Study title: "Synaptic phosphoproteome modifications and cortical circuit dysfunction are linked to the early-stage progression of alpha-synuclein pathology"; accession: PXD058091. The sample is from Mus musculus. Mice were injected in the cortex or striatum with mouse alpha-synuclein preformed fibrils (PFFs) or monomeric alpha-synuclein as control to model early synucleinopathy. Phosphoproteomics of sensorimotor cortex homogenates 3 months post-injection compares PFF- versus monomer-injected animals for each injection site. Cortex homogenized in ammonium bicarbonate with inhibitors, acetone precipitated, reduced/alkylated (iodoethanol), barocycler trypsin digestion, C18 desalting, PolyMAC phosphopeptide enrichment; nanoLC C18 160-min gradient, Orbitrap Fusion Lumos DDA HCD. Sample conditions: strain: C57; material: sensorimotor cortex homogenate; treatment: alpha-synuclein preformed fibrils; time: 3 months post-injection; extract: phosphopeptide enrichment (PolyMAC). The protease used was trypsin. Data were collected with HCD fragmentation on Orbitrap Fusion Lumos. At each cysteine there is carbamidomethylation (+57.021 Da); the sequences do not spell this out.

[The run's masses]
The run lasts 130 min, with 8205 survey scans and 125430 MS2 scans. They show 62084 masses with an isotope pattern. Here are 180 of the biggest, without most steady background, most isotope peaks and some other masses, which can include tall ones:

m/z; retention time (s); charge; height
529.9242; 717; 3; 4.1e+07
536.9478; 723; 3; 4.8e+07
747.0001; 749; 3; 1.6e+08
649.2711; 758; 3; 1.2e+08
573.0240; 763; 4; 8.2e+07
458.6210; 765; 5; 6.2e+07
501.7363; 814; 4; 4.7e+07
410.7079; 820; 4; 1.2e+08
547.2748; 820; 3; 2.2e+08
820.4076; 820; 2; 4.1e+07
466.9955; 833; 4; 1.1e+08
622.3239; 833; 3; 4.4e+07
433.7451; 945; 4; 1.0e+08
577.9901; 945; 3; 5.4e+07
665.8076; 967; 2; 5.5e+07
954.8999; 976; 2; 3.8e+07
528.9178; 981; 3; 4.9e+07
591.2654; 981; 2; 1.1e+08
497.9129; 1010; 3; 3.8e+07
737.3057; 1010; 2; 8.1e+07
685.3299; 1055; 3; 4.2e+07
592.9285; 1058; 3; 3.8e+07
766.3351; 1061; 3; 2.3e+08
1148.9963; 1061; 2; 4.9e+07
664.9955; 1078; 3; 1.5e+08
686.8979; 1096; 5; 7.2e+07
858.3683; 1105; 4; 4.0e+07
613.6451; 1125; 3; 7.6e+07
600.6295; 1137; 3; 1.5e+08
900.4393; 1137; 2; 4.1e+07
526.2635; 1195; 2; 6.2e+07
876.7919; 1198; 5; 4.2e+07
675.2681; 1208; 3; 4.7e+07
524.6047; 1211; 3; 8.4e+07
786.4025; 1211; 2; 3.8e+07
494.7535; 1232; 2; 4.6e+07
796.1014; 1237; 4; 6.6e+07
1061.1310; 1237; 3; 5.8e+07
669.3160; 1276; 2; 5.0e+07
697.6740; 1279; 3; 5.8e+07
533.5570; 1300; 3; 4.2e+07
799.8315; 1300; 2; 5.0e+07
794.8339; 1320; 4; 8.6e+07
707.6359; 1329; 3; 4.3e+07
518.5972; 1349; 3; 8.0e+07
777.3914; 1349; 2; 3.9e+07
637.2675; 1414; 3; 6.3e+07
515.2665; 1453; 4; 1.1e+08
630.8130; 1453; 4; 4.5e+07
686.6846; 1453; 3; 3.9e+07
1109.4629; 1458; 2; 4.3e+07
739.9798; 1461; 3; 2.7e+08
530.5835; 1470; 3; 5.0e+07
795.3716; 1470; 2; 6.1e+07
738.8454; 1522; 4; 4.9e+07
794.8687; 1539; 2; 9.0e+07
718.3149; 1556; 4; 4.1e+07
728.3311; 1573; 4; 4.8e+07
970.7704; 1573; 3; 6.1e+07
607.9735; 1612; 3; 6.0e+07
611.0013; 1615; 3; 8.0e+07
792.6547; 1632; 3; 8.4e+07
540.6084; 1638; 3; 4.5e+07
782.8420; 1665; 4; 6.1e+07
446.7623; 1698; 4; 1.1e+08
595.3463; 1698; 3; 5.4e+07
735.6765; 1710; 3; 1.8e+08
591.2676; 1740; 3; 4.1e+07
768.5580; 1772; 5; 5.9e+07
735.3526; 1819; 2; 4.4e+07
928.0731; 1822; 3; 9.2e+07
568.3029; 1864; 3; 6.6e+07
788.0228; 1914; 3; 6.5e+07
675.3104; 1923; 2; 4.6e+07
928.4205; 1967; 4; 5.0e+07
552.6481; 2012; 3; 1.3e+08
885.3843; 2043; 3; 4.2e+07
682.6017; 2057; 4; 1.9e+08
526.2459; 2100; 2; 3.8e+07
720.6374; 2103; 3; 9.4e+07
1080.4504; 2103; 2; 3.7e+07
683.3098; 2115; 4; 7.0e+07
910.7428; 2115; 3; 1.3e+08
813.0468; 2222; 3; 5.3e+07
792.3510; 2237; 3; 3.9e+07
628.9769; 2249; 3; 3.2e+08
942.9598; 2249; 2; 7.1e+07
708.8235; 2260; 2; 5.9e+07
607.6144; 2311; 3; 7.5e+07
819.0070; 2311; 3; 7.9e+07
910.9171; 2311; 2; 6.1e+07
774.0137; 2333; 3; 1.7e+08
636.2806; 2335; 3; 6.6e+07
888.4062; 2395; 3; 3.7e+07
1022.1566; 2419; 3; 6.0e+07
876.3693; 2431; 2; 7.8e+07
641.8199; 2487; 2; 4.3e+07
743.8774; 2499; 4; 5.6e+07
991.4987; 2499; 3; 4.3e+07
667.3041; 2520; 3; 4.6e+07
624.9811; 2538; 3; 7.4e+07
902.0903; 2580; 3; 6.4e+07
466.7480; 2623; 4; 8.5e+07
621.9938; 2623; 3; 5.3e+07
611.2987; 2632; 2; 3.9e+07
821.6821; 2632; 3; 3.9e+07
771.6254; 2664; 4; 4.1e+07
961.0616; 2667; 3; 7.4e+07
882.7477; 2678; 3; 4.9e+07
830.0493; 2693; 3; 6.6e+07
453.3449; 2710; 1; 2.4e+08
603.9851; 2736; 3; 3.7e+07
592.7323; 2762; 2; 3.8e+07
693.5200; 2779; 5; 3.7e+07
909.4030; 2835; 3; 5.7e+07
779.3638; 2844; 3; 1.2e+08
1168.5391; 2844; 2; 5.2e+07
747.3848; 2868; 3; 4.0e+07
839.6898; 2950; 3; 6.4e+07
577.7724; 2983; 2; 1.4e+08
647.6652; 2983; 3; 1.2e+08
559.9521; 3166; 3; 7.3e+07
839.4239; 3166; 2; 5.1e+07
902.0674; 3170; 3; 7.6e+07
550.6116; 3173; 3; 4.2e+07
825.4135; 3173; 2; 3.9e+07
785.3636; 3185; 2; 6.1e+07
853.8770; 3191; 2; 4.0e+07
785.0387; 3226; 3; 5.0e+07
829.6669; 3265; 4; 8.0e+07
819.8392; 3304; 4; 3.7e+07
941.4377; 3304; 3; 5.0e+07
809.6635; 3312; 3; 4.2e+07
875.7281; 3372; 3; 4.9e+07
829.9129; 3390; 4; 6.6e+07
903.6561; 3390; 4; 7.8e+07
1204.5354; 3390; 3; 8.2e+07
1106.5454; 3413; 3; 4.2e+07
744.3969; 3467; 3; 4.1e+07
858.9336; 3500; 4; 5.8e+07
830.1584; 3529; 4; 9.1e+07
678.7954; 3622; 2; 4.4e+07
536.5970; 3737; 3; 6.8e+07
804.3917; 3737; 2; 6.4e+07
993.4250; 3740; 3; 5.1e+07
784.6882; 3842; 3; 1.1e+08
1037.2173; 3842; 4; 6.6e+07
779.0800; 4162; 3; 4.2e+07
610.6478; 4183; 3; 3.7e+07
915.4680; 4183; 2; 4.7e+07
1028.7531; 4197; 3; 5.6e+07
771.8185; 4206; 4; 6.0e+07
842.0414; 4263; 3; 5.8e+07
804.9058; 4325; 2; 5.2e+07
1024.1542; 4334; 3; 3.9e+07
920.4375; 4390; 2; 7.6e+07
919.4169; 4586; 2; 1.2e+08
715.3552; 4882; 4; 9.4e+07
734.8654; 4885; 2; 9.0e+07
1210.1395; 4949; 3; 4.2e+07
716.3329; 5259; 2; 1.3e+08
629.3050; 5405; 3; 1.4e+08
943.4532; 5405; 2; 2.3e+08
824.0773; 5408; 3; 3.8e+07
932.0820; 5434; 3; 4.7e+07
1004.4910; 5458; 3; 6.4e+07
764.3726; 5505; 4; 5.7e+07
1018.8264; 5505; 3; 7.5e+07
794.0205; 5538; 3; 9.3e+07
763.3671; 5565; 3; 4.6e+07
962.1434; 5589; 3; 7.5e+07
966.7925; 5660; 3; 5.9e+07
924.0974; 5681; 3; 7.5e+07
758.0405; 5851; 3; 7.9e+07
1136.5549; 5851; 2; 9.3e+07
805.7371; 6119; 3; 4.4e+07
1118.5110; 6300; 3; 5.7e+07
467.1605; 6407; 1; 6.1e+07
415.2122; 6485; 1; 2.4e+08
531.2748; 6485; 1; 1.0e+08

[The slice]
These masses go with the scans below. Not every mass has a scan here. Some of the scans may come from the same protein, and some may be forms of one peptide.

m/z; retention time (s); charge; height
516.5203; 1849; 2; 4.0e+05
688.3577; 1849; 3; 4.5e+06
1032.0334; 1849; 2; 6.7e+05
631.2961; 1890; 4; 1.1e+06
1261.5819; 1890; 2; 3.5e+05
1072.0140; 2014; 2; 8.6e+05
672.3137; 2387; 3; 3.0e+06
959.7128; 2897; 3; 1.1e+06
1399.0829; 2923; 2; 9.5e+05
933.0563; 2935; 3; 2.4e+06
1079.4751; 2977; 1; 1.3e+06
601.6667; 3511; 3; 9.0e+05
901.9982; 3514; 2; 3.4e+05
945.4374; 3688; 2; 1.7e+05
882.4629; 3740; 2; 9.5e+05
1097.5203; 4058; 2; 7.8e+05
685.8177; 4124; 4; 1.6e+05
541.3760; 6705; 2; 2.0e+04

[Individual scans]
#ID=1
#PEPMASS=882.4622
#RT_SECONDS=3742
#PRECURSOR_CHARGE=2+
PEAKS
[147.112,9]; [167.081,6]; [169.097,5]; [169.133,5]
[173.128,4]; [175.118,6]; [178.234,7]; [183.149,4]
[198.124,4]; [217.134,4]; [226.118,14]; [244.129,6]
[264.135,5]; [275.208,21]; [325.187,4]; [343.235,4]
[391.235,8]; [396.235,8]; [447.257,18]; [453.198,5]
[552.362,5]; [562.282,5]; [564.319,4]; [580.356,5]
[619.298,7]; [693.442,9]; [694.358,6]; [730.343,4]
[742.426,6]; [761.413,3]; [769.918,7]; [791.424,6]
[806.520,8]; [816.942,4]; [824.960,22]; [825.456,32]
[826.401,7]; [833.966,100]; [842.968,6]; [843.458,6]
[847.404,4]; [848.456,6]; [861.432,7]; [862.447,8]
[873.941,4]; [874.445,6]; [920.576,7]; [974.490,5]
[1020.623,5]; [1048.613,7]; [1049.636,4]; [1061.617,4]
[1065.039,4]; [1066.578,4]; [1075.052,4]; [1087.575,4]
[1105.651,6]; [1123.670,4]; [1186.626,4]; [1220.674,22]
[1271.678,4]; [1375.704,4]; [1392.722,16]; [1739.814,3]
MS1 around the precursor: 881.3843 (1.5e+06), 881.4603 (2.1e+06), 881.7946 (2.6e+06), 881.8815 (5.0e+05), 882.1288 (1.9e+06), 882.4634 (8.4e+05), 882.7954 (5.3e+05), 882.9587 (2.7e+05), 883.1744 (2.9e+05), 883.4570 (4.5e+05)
Likeliest peptide: RGIS[Phospho]ALLLNQGNGDKK
Confidence: almost certain, 99%
Other possibilities: none in contention
Protein: Sodium/calcium exchanger 2 (Slc8a2, Q8K596)
Fragment assignments:
| m/z | ion |
|---|---|
| 275.208 | y2 |
| 447.257 | y4 |
| 147.112 | y1 |
| 693.442 | b7-98 |
| 806.520 | b8-98 |
| 396.235 | b4-98 |
| 920.576 | b9-98 |
| 1048.613 | b10-98 |
| 874.445 | precursor-17^2+i |
| 1105.651 | b11-98 |
| 791.424 | b7 |
| 580.356 | b6-98 |
| 873.941 | precursor-17^2 |

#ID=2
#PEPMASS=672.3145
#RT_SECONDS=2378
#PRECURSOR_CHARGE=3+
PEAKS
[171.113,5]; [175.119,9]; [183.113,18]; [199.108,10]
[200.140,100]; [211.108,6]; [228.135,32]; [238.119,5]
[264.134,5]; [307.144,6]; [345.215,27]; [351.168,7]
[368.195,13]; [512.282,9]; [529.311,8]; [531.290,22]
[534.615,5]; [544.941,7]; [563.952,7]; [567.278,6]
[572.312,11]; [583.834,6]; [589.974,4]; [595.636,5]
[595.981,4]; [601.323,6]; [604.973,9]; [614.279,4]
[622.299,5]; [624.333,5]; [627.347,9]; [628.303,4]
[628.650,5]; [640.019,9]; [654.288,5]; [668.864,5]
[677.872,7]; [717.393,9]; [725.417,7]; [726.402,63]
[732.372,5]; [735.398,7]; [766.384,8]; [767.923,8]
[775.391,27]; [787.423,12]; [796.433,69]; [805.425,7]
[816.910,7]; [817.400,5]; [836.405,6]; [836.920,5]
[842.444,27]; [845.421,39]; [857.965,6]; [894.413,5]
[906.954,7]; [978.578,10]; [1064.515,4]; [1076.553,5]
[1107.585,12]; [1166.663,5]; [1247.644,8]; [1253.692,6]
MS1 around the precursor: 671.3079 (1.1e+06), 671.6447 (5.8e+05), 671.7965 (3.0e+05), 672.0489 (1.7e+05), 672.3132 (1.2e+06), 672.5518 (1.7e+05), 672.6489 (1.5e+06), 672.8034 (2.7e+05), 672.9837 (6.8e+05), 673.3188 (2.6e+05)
Likeliest peptide: NLGT[Phospho]PTSSTPRPSIT[Phospho]PTK
Confidence: more likely than not, 80%
Other possibilities: NLGT[Phospho]PTSSTPRPS[Phospho]ITPTK (less likely, 15%)
Protein: Phospholipid transfer protein C2CD2L (C2cd2l, Q80X80)
Fragment assignments, assuming the first:
| m/z | ion |
|---|---|
| 200.140 | a2 |
| 726.402 | y14-98^2 |
| 845.421 | y16-98^2 |
| 228.135 | b2 |
| 345.215 | y3 |
| 775.391 | y14^2 |
| 368.195 | b4-98 |
| 199.108 | internal PT |
| 978.578 | y9-98 |
| 627.347 | y12-98^2 |
| 766.384 | y14-18^2 |
| 816.910 | y15-98^2 |
| 677.872 | y13-98^2 |
| 725.417 | y7-98 |
| 583.834 | y11-98^2 |
| 211.108 | b2-17 |
| 1253.692 | y12-98 |
| 1166.663 | y11-98 |
| 894.413 | y16^2 |
| 622.299 | y5-17 |
| 171.113 | internal LG |
| 1076.553 | y9 |

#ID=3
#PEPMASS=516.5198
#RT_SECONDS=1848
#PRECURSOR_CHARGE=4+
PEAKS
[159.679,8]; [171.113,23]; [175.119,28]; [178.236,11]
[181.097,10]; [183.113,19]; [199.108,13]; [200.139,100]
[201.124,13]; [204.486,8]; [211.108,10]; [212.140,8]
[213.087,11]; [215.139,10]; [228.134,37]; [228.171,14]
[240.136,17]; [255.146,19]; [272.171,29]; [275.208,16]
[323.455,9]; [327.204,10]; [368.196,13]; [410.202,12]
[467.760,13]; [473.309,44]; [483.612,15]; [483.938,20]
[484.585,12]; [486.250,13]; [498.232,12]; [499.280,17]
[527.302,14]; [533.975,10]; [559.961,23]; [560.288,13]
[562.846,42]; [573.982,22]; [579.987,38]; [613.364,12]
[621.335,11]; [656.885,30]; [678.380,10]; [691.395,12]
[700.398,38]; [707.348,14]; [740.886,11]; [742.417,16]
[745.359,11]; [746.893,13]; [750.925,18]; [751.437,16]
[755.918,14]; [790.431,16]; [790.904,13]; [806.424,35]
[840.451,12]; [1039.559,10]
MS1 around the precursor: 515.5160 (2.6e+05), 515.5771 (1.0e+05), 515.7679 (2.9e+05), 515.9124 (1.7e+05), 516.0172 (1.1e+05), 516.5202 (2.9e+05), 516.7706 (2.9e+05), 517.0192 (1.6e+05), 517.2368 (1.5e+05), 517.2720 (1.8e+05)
Likeliest peptide: NLGT[Phospho]PTSSTPRPSITPTKK
Confidence: highly likely, 90%
Other possibilities: none in contention
Protein: Phospholipid transfer protein C2CD2L (C2cd2l, Q80X80)
Fragment assignments:
| m/z | ion |
|---|---|
| 200.139 | a2 |
| 473.309 | y4 |
| 562.846 | y10^2 |
| 700.398 | y13^2 |
| 228.134 | b2 |
| 656.885 | y12^2 |
| 750.925 | y14^2 |
| 742.417 | y14-17^2 |
| 275.208 | y2 |
| 746.893 | b15-98^2 |
| 368.196 | b4-98 |
| 691.395 | y13-18^2 |
| 613.364 | y11^2 |
| 745.359 | b14^2 |
| 327.204 | internal PTK |
| 211.108 | b2-17 |

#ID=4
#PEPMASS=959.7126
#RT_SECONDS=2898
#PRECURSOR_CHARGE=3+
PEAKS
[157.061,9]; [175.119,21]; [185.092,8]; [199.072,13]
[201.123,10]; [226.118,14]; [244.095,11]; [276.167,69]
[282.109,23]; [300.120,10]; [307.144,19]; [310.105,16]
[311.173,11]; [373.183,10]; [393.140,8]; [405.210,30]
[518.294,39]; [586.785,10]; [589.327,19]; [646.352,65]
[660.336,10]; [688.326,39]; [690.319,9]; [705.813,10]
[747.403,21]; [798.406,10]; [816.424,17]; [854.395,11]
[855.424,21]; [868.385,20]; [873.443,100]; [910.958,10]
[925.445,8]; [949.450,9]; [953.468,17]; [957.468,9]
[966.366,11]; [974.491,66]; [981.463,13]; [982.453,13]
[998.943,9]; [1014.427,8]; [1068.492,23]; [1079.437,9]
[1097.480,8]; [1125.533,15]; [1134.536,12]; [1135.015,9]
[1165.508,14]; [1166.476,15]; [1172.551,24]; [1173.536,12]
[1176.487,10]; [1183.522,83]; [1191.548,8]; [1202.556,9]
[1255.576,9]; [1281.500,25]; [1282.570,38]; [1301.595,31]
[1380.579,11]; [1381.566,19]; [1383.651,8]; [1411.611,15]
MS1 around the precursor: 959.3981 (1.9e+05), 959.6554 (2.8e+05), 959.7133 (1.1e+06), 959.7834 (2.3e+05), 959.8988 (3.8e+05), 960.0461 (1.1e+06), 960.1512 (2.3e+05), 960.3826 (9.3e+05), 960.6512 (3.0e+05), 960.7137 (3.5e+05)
Likeliest peptide: SDISERPS[Phospho]VDDVES[Phospho]ETGS[Phospho]TGALETR
Confidence: more likely than not, 80%
Other possibilities: S[Phospho]DISERPSVDDVES[Phospho]ETGS[Phospho]TGALETR (less likely, 10%); SDIS[Phospho]ERPSVDDVES[Phospho]ETGS[Phospho]TGALETR (less likely, 5%)
Protein: Phospholipid transfer protein C2CD2L (C2cd2l, Q80X80)
Fragment assignments, assuming the first:
| m/z | ion |
|---|---|
| 873.443 | y9-98 |
| 1183.522 | b11-98 |
| 276.167 | y2 |
| 974.491 | y10-98 |
| 646.352 | y6 |
| 518.294 | y4 |
| 688.326 | b6 |
| 405.210 | y3 |
| 1281.500 | b11 |
| 1068.492 | b10-98 |
| 175.119 | y1 |
| 747.403 | y7 |
| 589.327 | y5 |
| 816.424 | y8-98 |
| 953.468 | b9-98 |
| 1166.476 | b10 |
| 854.395 | b8-98 |
| 1380.579 | b12 |
| 373.183 | internal SER |
| 660.336 | a6 |
| 201.123 | internal IS |

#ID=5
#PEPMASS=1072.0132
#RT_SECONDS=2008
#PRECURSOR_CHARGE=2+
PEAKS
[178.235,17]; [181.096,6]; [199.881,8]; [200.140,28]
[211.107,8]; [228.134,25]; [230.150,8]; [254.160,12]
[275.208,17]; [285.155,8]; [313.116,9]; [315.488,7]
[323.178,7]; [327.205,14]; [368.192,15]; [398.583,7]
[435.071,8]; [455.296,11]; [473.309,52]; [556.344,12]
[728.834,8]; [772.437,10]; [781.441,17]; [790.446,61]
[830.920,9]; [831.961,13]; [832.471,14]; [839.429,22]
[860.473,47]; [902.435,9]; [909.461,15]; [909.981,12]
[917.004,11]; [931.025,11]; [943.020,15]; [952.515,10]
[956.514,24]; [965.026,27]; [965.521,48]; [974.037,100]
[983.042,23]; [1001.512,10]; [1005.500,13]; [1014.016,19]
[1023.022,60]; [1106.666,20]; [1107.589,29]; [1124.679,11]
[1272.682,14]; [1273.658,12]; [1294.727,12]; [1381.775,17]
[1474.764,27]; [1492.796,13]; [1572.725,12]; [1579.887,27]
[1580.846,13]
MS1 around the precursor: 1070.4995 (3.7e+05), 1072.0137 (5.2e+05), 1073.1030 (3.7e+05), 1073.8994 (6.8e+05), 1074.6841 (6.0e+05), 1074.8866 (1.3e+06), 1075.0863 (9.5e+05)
Compared with scan 3, this peptide measures about 79.96 Da heavier. Shared peaks include scan 3's b2, y2 and y4.
Likeliest peptide: NLGT[Phospho]PTSSTPRPSIT[Phospho]PTKK
Confidence: more likely than not, 70%
Other possibilities: NLGT[Phospho]PTSST[Phospho]PRPSITPTKK (less likely, 15%)
Protein: Phospholipid transfer protein C2CD2L (C2cd2l, Q80X80)
Fragment assignments, assuming the first:
| m/z | ion |
|---|---|
| 790.446 | y15-98^2 |
| 1023.022 | precursor-98^2 |
| 473.309 | y4 |
| 1107.589 | y9 |
| 200.140 | a2 |
| 1579.887 | y15-98 |
| 228.134 | b2 |
| 839.429 | y15^2 |
| 1106.666 | y10-98 |
| 1381.775 | y13-98 |
| 275.208 | y2 |
| 909.461 | y17-98^2 |
| 368.192 | b4-98 |
| 327.205 | internal PTK |
| 1572.725 | b15-98 |
| 254.160 | internal PR |
| 556.344 | y5-98 |
| 455.296 | y4-18 |
| 830.920 | y15-17^2 |
| 211.107 | b2-17 |
| 285.155 | b3 |
| 230.150 | internal TK |

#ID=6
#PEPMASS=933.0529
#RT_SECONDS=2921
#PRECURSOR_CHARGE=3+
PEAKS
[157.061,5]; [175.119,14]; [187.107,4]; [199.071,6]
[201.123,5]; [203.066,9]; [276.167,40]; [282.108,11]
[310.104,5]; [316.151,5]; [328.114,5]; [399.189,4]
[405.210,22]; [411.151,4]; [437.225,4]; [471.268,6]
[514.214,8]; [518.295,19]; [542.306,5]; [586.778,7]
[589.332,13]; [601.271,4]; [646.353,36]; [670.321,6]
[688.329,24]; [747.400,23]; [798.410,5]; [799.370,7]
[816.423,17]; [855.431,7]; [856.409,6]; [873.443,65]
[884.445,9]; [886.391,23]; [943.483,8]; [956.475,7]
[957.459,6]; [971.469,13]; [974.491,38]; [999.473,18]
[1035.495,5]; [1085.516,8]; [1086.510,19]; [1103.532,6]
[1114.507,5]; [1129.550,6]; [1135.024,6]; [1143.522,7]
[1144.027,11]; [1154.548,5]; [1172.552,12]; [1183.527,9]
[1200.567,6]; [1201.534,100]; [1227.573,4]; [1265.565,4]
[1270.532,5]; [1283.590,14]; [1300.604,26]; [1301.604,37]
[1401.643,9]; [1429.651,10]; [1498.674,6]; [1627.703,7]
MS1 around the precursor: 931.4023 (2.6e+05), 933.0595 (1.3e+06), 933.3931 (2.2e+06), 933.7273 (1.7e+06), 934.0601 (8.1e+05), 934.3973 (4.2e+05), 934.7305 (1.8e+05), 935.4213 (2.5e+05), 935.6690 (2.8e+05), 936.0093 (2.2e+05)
Likeliest peptide: SDISERPSVDDVES[Phospho]ETGS[Phospho]TGALETR
Confidence: almost certain, 98%
Other possibilities: none in contention
Protein: Phospholipid transfer protein C2CD2L (C2cd2l, Q80X80)
Fragment assignments:
| m/z | ion |
|---|---|
| 1201.534 | b11 |
| 873.443 | y9-98 |
| 276.167 | y2 |
| 974.491 | y10-98 |
| 1301.604 | b12+i |
| 646.353 | y6 |
| 1300.604 | b12 |
| 688.329 | b6 |
| 747.400 | y7 |
| 405.210 | y3 |
| 1086.510 | b10 |
| 518.295 | y4 |
| 816.423 | y8-98 |
| 1283.590 | b12-17 |
| 175.119 | y1 |
| 971.469 | b9 |
| 589.332 | y5 |
| 1429.651 | b13 |
| 203.066 | b2 |
| 1183.527 | b11-18 |
| 1401.643 | a13 |
| 943.483 | a9 |
| 514.214 | b5-18 |
| 1627.703 | b15-98 |
| 670.321 | b6-18 |
| 1498.674 | b14-98 |
| 1103.532 | y11-98 |
| 316.151 | b3 |
| 201.123 | internal IS |
| 1270.532 | y12-98 |
| 437.225 | y9-98^2 |
| 399.189 | internal PSVD |
| 187.107 | internal SV |
| 601.271 | b11^2 |

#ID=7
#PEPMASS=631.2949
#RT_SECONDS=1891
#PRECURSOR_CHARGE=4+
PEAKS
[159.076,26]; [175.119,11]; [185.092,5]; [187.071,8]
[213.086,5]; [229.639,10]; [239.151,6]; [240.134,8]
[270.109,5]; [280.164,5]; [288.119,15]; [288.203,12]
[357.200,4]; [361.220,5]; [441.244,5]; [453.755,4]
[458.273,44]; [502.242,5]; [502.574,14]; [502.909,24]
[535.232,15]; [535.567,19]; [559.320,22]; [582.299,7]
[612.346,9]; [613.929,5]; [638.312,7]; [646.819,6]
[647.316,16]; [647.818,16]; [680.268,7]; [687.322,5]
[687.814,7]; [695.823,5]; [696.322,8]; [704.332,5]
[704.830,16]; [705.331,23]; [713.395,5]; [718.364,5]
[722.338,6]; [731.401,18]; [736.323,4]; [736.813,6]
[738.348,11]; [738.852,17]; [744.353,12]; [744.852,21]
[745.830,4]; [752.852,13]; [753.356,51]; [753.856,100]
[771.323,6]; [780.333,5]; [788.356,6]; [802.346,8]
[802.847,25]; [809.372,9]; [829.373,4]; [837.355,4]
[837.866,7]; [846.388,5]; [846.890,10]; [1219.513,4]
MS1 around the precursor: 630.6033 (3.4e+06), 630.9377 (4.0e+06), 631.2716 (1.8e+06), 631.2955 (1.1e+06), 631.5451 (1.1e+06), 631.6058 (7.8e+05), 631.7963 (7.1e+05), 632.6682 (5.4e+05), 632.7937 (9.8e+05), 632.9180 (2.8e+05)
Likeliest peptide: QKEAGLS[Phospho]QSHDDLSNTTATPSVR
Confidence: less likely, 30%
Other possibilities: QKEAGLSQSHDDLS[Phospho]NTTATPSVR (less likely, 20%); QKEAGLSQS[Phospho]HDDLSNTTATPSVR (less likely, 15%); QKEAGLSQSHDDLSNT[Phospho]TATPSVR (less likely, 10%)
Protein: Phospholipid transfer protein C2CD2L (C2cd2l, Q80X80), if the peptide is right
Fragment assignments, assuming the first:
| m/z | ion |
|---|---|
| 458.273 | y4 |
| 559.320 | y5 |
| 731.401 | y7 |
| 175.119 | y1 |
| 229.639 | y4^2 |
| 612.346 | y6-18 |
| 240.134 | b2-17 |
| 680.268 | b12-17^2 |
| 736.813 | b13-17^2 |
| 239.151 | b2-18 |
| 185.092 | b3-17^2 |
| 713.395 | y7-18 |
| 361.220 | y3 |
| 280.164 | y5^2 |
| 441.244 | y4-17 |
| 357.200 | y7-18^2 |

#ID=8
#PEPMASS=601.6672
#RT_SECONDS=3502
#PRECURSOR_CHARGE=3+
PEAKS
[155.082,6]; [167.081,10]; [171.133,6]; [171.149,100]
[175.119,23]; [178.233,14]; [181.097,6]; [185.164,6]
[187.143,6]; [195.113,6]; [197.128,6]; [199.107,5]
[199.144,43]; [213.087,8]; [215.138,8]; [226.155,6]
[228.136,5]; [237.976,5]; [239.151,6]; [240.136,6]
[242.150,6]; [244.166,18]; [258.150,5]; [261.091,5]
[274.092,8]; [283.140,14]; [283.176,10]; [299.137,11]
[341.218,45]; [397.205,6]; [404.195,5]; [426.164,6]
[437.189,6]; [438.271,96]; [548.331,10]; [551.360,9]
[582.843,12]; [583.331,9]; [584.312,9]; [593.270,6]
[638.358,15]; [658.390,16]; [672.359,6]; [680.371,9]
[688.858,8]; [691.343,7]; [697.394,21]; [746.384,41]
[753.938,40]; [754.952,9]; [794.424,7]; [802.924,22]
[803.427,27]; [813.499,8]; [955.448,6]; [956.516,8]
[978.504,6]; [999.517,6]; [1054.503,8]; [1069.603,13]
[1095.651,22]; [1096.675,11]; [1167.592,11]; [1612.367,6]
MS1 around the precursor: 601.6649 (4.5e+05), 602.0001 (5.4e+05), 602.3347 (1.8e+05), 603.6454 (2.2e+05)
Likeliest peptide: VVITQS[Phospho]PGKYVLPPPK
Confidence: almost certain, 99%
Other possibilities: none in contention
Protein: Transmembrane protein 185A (Tmem185a, A2AF53)
Fragment assignments:
| m/z | ion |
|---|---|
| 171.149 | a2 |
| 438.271 | y4 |
| 341.218 | y3 |
| 199.144 | b2 |
| 746.384 | y13^2 |
| 753.938 | y14-98^2 |
| 803.427 | y14^2+i |
| 802.924 | y14^2 |
| 1095.651 | y10 |
| 697.394 | y13-98^2 |
| 244.166 | y2 |
| 658.390 | internal PGKYVL |
| 582.843 | y11-98^2 |
| 548.331 | y10^2 |
| 283.176 | internal PGK |
| 551.360 | y5 |
| 215.138 | internal IT |
| 226.155 | y2-18 |
| 187.143 | internal IT-28 |
| 197.128 | internal IT-18 |
| 195.113 | internal PP |
| 155.082 | internal PG |

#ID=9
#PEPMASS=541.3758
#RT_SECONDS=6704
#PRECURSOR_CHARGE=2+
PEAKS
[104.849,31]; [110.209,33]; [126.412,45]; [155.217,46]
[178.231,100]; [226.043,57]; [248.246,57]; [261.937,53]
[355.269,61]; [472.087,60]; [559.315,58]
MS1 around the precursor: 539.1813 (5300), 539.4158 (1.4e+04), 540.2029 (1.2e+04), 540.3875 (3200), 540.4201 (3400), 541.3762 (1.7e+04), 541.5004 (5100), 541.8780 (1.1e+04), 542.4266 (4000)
Likeliest peptide: none found

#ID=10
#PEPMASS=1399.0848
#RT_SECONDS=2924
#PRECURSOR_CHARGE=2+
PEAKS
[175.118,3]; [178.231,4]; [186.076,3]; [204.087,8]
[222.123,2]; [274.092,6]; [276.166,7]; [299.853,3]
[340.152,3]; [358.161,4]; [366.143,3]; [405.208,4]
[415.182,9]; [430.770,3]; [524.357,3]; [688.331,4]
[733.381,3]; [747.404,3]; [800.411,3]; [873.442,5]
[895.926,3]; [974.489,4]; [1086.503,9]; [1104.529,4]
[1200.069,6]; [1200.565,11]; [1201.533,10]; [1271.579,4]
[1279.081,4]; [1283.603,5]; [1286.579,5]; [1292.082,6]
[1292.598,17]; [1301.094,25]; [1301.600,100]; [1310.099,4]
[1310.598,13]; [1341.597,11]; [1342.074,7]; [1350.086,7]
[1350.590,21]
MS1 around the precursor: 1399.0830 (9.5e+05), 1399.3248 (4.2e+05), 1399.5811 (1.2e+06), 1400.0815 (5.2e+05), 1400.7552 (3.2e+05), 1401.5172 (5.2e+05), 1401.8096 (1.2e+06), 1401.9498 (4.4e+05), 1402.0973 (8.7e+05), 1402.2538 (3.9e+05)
Same neutral mass as scan 6, at another charge and at about the same time. Shared peaks include scan 6's b6, b10, b11, y1, y2, y3 and y7.
Likeliest peptide: SDISERPSVDDVES[Phospho]ETGS[Phospho]TGALETR
Confidence: more likely than not, 70%
Other possibilities: SDISERPSVDDVES[Phospho]ET[Phospho]GSTGALETR (less likely, 10%); SDISERPSVDDVES[Phospho]ETGST[Phospho]GALETR (less likely, 5%)
Protein: Phospholipid transfer protein C2CD2L (C2cd2l, Q80X80)
Fragment assignments, assuming the first:
| m/z | ion |
|---|---|
| 1350.590 | precursor-98^2+i |
| 1201.533 | b11 |
| 1086.503 | b10 |
| 1350.086 | precursor-98^2 |
| 276.166 | y2 |
| 873.442 | y9-98 |
| 405.208 | y3 |
| 974.489 | y10-98 |
| 688.331 | b6 |
| 747.404 | y7 |
| 175.118 | y1 |

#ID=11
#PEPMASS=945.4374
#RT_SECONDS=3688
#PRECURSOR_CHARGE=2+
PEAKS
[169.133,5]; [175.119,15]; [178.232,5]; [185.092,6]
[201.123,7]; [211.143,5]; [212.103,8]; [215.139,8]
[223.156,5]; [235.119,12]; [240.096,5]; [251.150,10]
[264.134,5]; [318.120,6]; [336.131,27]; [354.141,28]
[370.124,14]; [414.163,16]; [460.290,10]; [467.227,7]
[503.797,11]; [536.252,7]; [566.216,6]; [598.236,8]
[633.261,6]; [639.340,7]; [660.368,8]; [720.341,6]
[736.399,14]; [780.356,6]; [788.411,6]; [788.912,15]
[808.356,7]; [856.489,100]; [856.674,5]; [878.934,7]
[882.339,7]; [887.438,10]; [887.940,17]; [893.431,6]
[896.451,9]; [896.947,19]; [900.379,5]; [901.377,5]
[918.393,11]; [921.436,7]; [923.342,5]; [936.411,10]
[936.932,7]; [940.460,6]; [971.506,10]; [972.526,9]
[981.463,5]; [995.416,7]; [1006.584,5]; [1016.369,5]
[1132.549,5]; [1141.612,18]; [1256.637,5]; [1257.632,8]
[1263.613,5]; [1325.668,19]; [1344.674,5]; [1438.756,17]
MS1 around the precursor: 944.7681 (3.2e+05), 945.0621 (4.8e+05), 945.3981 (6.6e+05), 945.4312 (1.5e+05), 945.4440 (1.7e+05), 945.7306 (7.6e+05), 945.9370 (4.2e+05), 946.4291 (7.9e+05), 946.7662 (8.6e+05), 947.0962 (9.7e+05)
Likeliest peptide: ESHLS[Phospho]N[Deamidated]GLDPVAETAIR
Confidence: highly likely, 90%
Other possibilities: none in contention
Protein: Phospholipid transfer protein C2CD2L (C2cd2l, Q80X80)
Fragment assignments:
| m/z | ion |
|---|---|
| 856.489 | y8 |
| 354.141 | b3 |
| 336.131 | b3-18 |
| 896.947 | precursor-98^2+i |
| 1325.668 | y13-98 |
| 1141.612 | y11 |
| 1438.756 | y14-98 |
| 175.119 | y1 |
| 936.411 | b9-98 |
| 971.506 | y9 |
| 251.150 | internal HL |
| 460.290 | y4 |
| 896.451 | precursor-98^2 |
| 660.368 | y6 |
| 536.252 | b5-98 |
| 936.932 | precursor-17^2 |
| 467.227 | b4 |
| 788.411 | y15-98^2 |
| 566.216 | b10^2 |
| 1132.549 | b11-98 |
| 1016.369 | b9-18 |
| 223.156 | internal HL-28 |
| 1256.637 | y12 |

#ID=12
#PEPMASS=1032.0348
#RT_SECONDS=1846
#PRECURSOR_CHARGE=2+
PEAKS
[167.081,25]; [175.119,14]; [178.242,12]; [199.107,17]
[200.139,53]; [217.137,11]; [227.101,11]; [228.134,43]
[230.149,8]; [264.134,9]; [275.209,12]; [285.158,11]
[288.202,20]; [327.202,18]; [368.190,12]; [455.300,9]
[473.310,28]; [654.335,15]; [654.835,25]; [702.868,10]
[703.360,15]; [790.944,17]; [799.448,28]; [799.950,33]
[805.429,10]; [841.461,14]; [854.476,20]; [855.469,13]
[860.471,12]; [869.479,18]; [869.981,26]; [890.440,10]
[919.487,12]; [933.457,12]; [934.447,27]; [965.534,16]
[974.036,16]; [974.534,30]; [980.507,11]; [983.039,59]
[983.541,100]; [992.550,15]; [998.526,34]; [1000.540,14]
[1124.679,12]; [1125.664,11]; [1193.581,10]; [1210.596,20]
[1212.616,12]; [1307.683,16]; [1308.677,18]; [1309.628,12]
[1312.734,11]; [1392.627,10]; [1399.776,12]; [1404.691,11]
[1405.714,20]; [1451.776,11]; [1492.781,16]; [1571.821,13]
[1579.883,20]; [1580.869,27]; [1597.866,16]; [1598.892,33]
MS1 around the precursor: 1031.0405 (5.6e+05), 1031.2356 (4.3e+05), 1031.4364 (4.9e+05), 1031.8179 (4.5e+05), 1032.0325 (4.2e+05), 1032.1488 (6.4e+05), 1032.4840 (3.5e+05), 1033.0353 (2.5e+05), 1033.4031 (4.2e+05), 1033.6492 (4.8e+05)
The same neutral mass as scan 3, at another charge and at about the same time. Shared peaks include scan 3's b2, y2 and y4.
Likeliest peptide: NLGT[Phospho]PTSSTPRPSITPTKK
Confidence: highly likely, 90%
Other possibilities: none in contention
Protein: Phospholipid transfer protein C2CD2L (C2cd2l, Q80X80)
Fragment assignments:
| m/z | ion |
|---|---|
| 983.541 | precursor-98^2+i |
| 983.039 | precursor-98^2 |
| 200.139 | a2 |
| 228.134 | b2 |
| 799.950 | y15^2+i |
| 799.448 | y15^2 |
| 473.310 | y4 |
| 1580.869 | y15-17 |
| 869.981 | y17-98^2+i |
| 1579.883 | y15-18 |
| 327.202 | internal PTK |
| 869.479 | y17-98^2 |
| 790.944 | y15-17^2 |
| 1597.866 | y15 |
| 1492.781 | b15-98 |
| 275.209 | y2 |
| 1399.776 | y13 |
| 1124.679 | y10 |
| 368.190 | b4-98 |
| 1312.734 | y12 |
| 285.158 | b3 |
| 455.300 | y4-18 |

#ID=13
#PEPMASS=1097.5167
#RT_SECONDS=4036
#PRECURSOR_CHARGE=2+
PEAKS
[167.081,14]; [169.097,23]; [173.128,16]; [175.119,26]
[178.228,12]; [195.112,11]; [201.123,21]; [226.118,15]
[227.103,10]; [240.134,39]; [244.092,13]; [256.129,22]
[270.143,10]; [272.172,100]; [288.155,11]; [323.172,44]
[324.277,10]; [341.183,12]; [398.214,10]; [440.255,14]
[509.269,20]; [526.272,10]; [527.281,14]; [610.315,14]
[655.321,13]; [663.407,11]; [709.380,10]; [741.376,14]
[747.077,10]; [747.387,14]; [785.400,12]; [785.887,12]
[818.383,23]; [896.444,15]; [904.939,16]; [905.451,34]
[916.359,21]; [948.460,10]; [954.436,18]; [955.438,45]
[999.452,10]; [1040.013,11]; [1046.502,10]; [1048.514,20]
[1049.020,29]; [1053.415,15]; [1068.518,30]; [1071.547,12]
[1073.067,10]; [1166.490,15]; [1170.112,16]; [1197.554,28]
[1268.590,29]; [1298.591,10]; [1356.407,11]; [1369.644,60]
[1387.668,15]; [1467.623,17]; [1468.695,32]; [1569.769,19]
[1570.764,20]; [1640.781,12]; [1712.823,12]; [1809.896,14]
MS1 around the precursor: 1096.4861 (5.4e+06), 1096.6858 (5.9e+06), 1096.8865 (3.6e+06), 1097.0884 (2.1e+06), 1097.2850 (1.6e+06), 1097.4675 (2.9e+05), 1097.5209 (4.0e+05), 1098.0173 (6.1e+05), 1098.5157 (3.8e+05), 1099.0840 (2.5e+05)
Likeliest peptide: SLSPAATVTAELHYEQGS[Phospho]PR
Confidence: almost certain, 99%
Other possibilities: none in contention
Protein: Phospholipid transfer protein C2CD2L (C2cd2l, Q80X80)
Fragment assignments:
| m/z | ion |
|---|---|
| 272.172 | y2 |
| 1369.644 | y12-98 |
| 955.438 | y8-98 |
| 240.134 | internal PAA |
| 1468.695 | y13-98 |
| 1068.518 | y9-98 |
| 1049.020 | precursor-98^2+i |
| 1268.590 | y11-98 |
| 1197.554 | y10-98 |
| 175.119 | y1 |
| 169.097 | internal PA |
| 818.383 | y7-98 |
| 256.129 | internal SPA |
| 201.123 | b2 |
| 916.359 | y7 |
| 1570.764 | b15 |
| 509.269 | b6-18 |
| 1048.514 | precursor-98^2 |
| 1569.769 | y14-98 |
| 1467.623 | y12 |
| 904.939 | y17-98^2 |
| 173.128 | a2 |
| 1166.490 | y9 |
| 1053.415 | y8 |
| 610.315 | b7-18 |
| 527.281 | b6 |
| 655.321 | y6-98 |
| 341.183 | internal PAAT |
| 785.887 | b15^2 |
| 1640.781 | y15-98 |
| 288.155 | b3 |
| 709.380 | b8-18 |
| 948.460 | y18-98^2 |
| 398.214 | y4-98 |
| 526.272 | y5-98 |
| 270.143 | b3-18 |

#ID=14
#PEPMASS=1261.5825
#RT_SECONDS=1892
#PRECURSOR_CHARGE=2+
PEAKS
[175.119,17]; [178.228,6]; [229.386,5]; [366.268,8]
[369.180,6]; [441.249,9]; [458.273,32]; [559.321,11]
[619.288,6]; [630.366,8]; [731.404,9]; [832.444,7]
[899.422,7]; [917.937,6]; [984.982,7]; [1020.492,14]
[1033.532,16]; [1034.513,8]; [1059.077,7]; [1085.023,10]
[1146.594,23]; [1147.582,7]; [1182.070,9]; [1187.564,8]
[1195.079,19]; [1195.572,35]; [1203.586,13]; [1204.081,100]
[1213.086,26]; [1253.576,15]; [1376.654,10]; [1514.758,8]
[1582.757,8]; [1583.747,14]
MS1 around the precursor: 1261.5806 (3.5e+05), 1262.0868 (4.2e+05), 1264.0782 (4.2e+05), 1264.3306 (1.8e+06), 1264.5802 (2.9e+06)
Likeliest peptide: QKEAGLSQS[Phospho]HDDLSNTTATPSVR
Confidence: about even, 55%
Other possibilities: QKEAGLS[Phospho]QSHDDLSNTTATPSVR (about even, 45%)
Protein: Phospholipid transfer protein C2CD2L (C2cd2l, Q80X80)
Fragment assignments, assuming the first:
| m/z | ion |
|---|---|
| 458.273 | y4 |
| 1146.594 | y11 |
| 175.119 | y1 |
| 1033.532 | y10 |
| 1583.747 | y15-98+i |
| 559.321 | y5 |
| 1376.654 | y13 |
| 441.249 | y4-17 |
| 731.404 | y7 |
| 1582.757 | y15-98 |
| 630.366 | y6 |
| 832.444 | y8 |
| 899.422 | y17-98^2 |
| 369.180 | b3-17 |

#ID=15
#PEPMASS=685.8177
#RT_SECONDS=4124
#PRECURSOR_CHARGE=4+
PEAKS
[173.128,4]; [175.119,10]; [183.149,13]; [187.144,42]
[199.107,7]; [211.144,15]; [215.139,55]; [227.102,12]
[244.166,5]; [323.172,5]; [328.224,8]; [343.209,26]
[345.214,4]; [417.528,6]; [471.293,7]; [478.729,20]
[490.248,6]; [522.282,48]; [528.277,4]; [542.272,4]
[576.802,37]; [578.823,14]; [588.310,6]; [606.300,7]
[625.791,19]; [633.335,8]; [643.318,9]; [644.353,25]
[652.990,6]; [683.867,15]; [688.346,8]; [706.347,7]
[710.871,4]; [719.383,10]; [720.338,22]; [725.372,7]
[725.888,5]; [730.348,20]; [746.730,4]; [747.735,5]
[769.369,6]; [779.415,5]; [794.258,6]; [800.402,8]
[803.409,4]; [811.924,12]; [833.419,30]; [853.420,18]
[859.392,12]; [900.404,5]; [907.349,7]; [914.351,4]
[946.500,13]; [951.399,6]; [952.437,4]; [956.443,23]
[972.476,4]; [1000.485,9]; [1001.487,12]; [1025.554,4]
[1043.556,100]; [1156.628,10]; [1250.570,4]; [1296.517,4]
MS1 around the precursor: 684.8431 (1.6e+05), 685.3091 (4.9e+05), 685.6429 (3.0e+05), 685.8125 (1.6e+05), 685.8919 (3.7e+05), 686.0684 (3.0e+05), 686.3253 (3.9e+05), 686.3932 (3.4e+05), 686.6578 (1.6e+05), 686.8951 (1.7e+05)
Likeliest peptide: SSSCGDAELLGQATLPVGS[Phospho]PSRPMSR
Confidence: more likely than not, 70%
Other possibilities: SSSCGDAELLGQATLPVGSPS[Phospho]RPMSR (less likely, 15%)
Protein: Phospholipid transfer protein C2CD2L (C2cd2l, Q80X80)
Fragment assignments, assuming the first:
| m/z | ion |
|---|---|
| 576.802 | y11-98^2 |
| 625.791 | y11^2 |
| 683.867 | y13-98^2 |
| 811.924 | y16-98^2 |
| 719.383 | y14-98^2 |
| 175.119 | y1 |
| 633.335 | y12-98^2 |
| 907.349 | b9 |
| 417.528 | y11^3 |
| 490.248 | y4 |
| 794.258 | b8 |
| 1250.570 | y11 |
| 528.277 | y10-98^2 |
Probable second peptide in the scan: TIIPLISQCTPK, charge 2, m/z 685.89; its peaks: b2 215.139, y2 244.166, b3 328.224, y3 345.214, y6 720.338, y7 833.419, y8 946.500, y9 1043.556

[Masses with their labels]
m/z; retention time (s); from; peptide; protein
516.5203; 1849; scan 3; NLGT[Phospho]PTSSTPRPSITPTKK; C2cd2l
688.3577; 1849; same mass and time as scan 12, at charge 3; NLGT[Phospho]PTSSTPRPSITPTKK; C2cd2l
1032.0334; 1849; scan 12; NLGT[Phospho]PTSSTPRPSITPTKK; C2cd2l
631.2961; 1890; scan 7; QKEAGLS[Phospho]QSHDDLSNTTATPSVR (only a guess); C2cd2l, if the peptide is right
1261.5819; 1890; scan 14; QKEAGLSQS[Phospho]HDDLSNTTATPSVR (site uncertain); C2cd2l
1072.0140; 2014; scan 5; NLGT[Phospho]PTSSTPRPSIT[Phospho]PTKK (site uncertain); C2cd2l
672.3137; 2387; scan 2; NLGT[Phospho]PTSSTPRPSIT[Phospho]PTK (site uncertain); C2cd2l
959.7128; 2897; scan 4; SDISERPS[Phospho]VDDVES[Phospho]ETGS[Phospho]TGALETR (site uncertain); C2cd2l
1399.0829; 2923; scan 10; SDISERPSVDDVES[Phospho]ETGS[Phospho]TGALETR (site uncertain); C2cd2l
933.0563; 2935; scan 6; SDISERPSVDDVES[Phospho]ETGS[Phospho]TGALETR; C2cd2l
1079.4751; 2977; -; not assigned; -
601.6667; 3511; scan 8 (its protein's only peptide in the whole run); VVITQS[Phospho]PGKYVLPPPK; Tmem185a (rests on one peptide)
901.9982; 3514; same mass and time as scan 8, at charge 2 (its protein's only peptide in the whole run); VVITQS[Phospho]PGKYVLPPPK; Tmem185a (rests on one peptide)
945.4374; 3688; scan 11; ESHLS[Phospho]N[Deamidated]GLDPVAETAIR; C2cd2l
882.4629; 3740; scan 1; RGIS[Phospho]ALLLNQGNGDKK; Slc8a2
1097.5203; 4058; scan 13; SLSPAATVTAELHYEQGS[Phospho]PR; C2cd2l
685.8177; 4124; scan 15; SSSCGDAELLGQATLPVGS[Phospho]PSRPMSR (site uncertain); C2cd2l
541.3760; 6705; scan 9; not assigned; -

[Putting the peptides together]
- Scans 2, 3, 4, 5, 6, 10, 11, 12, 13, 14 and 15: 7 peptides of Phospholipid transfer protein C2CD2L (C2cd2l, Q80X80). These scans cover residues 356-381, 394-432, 498-514, 606-630 and 654-676 of its 706 residues. Scan 7 may belong here too.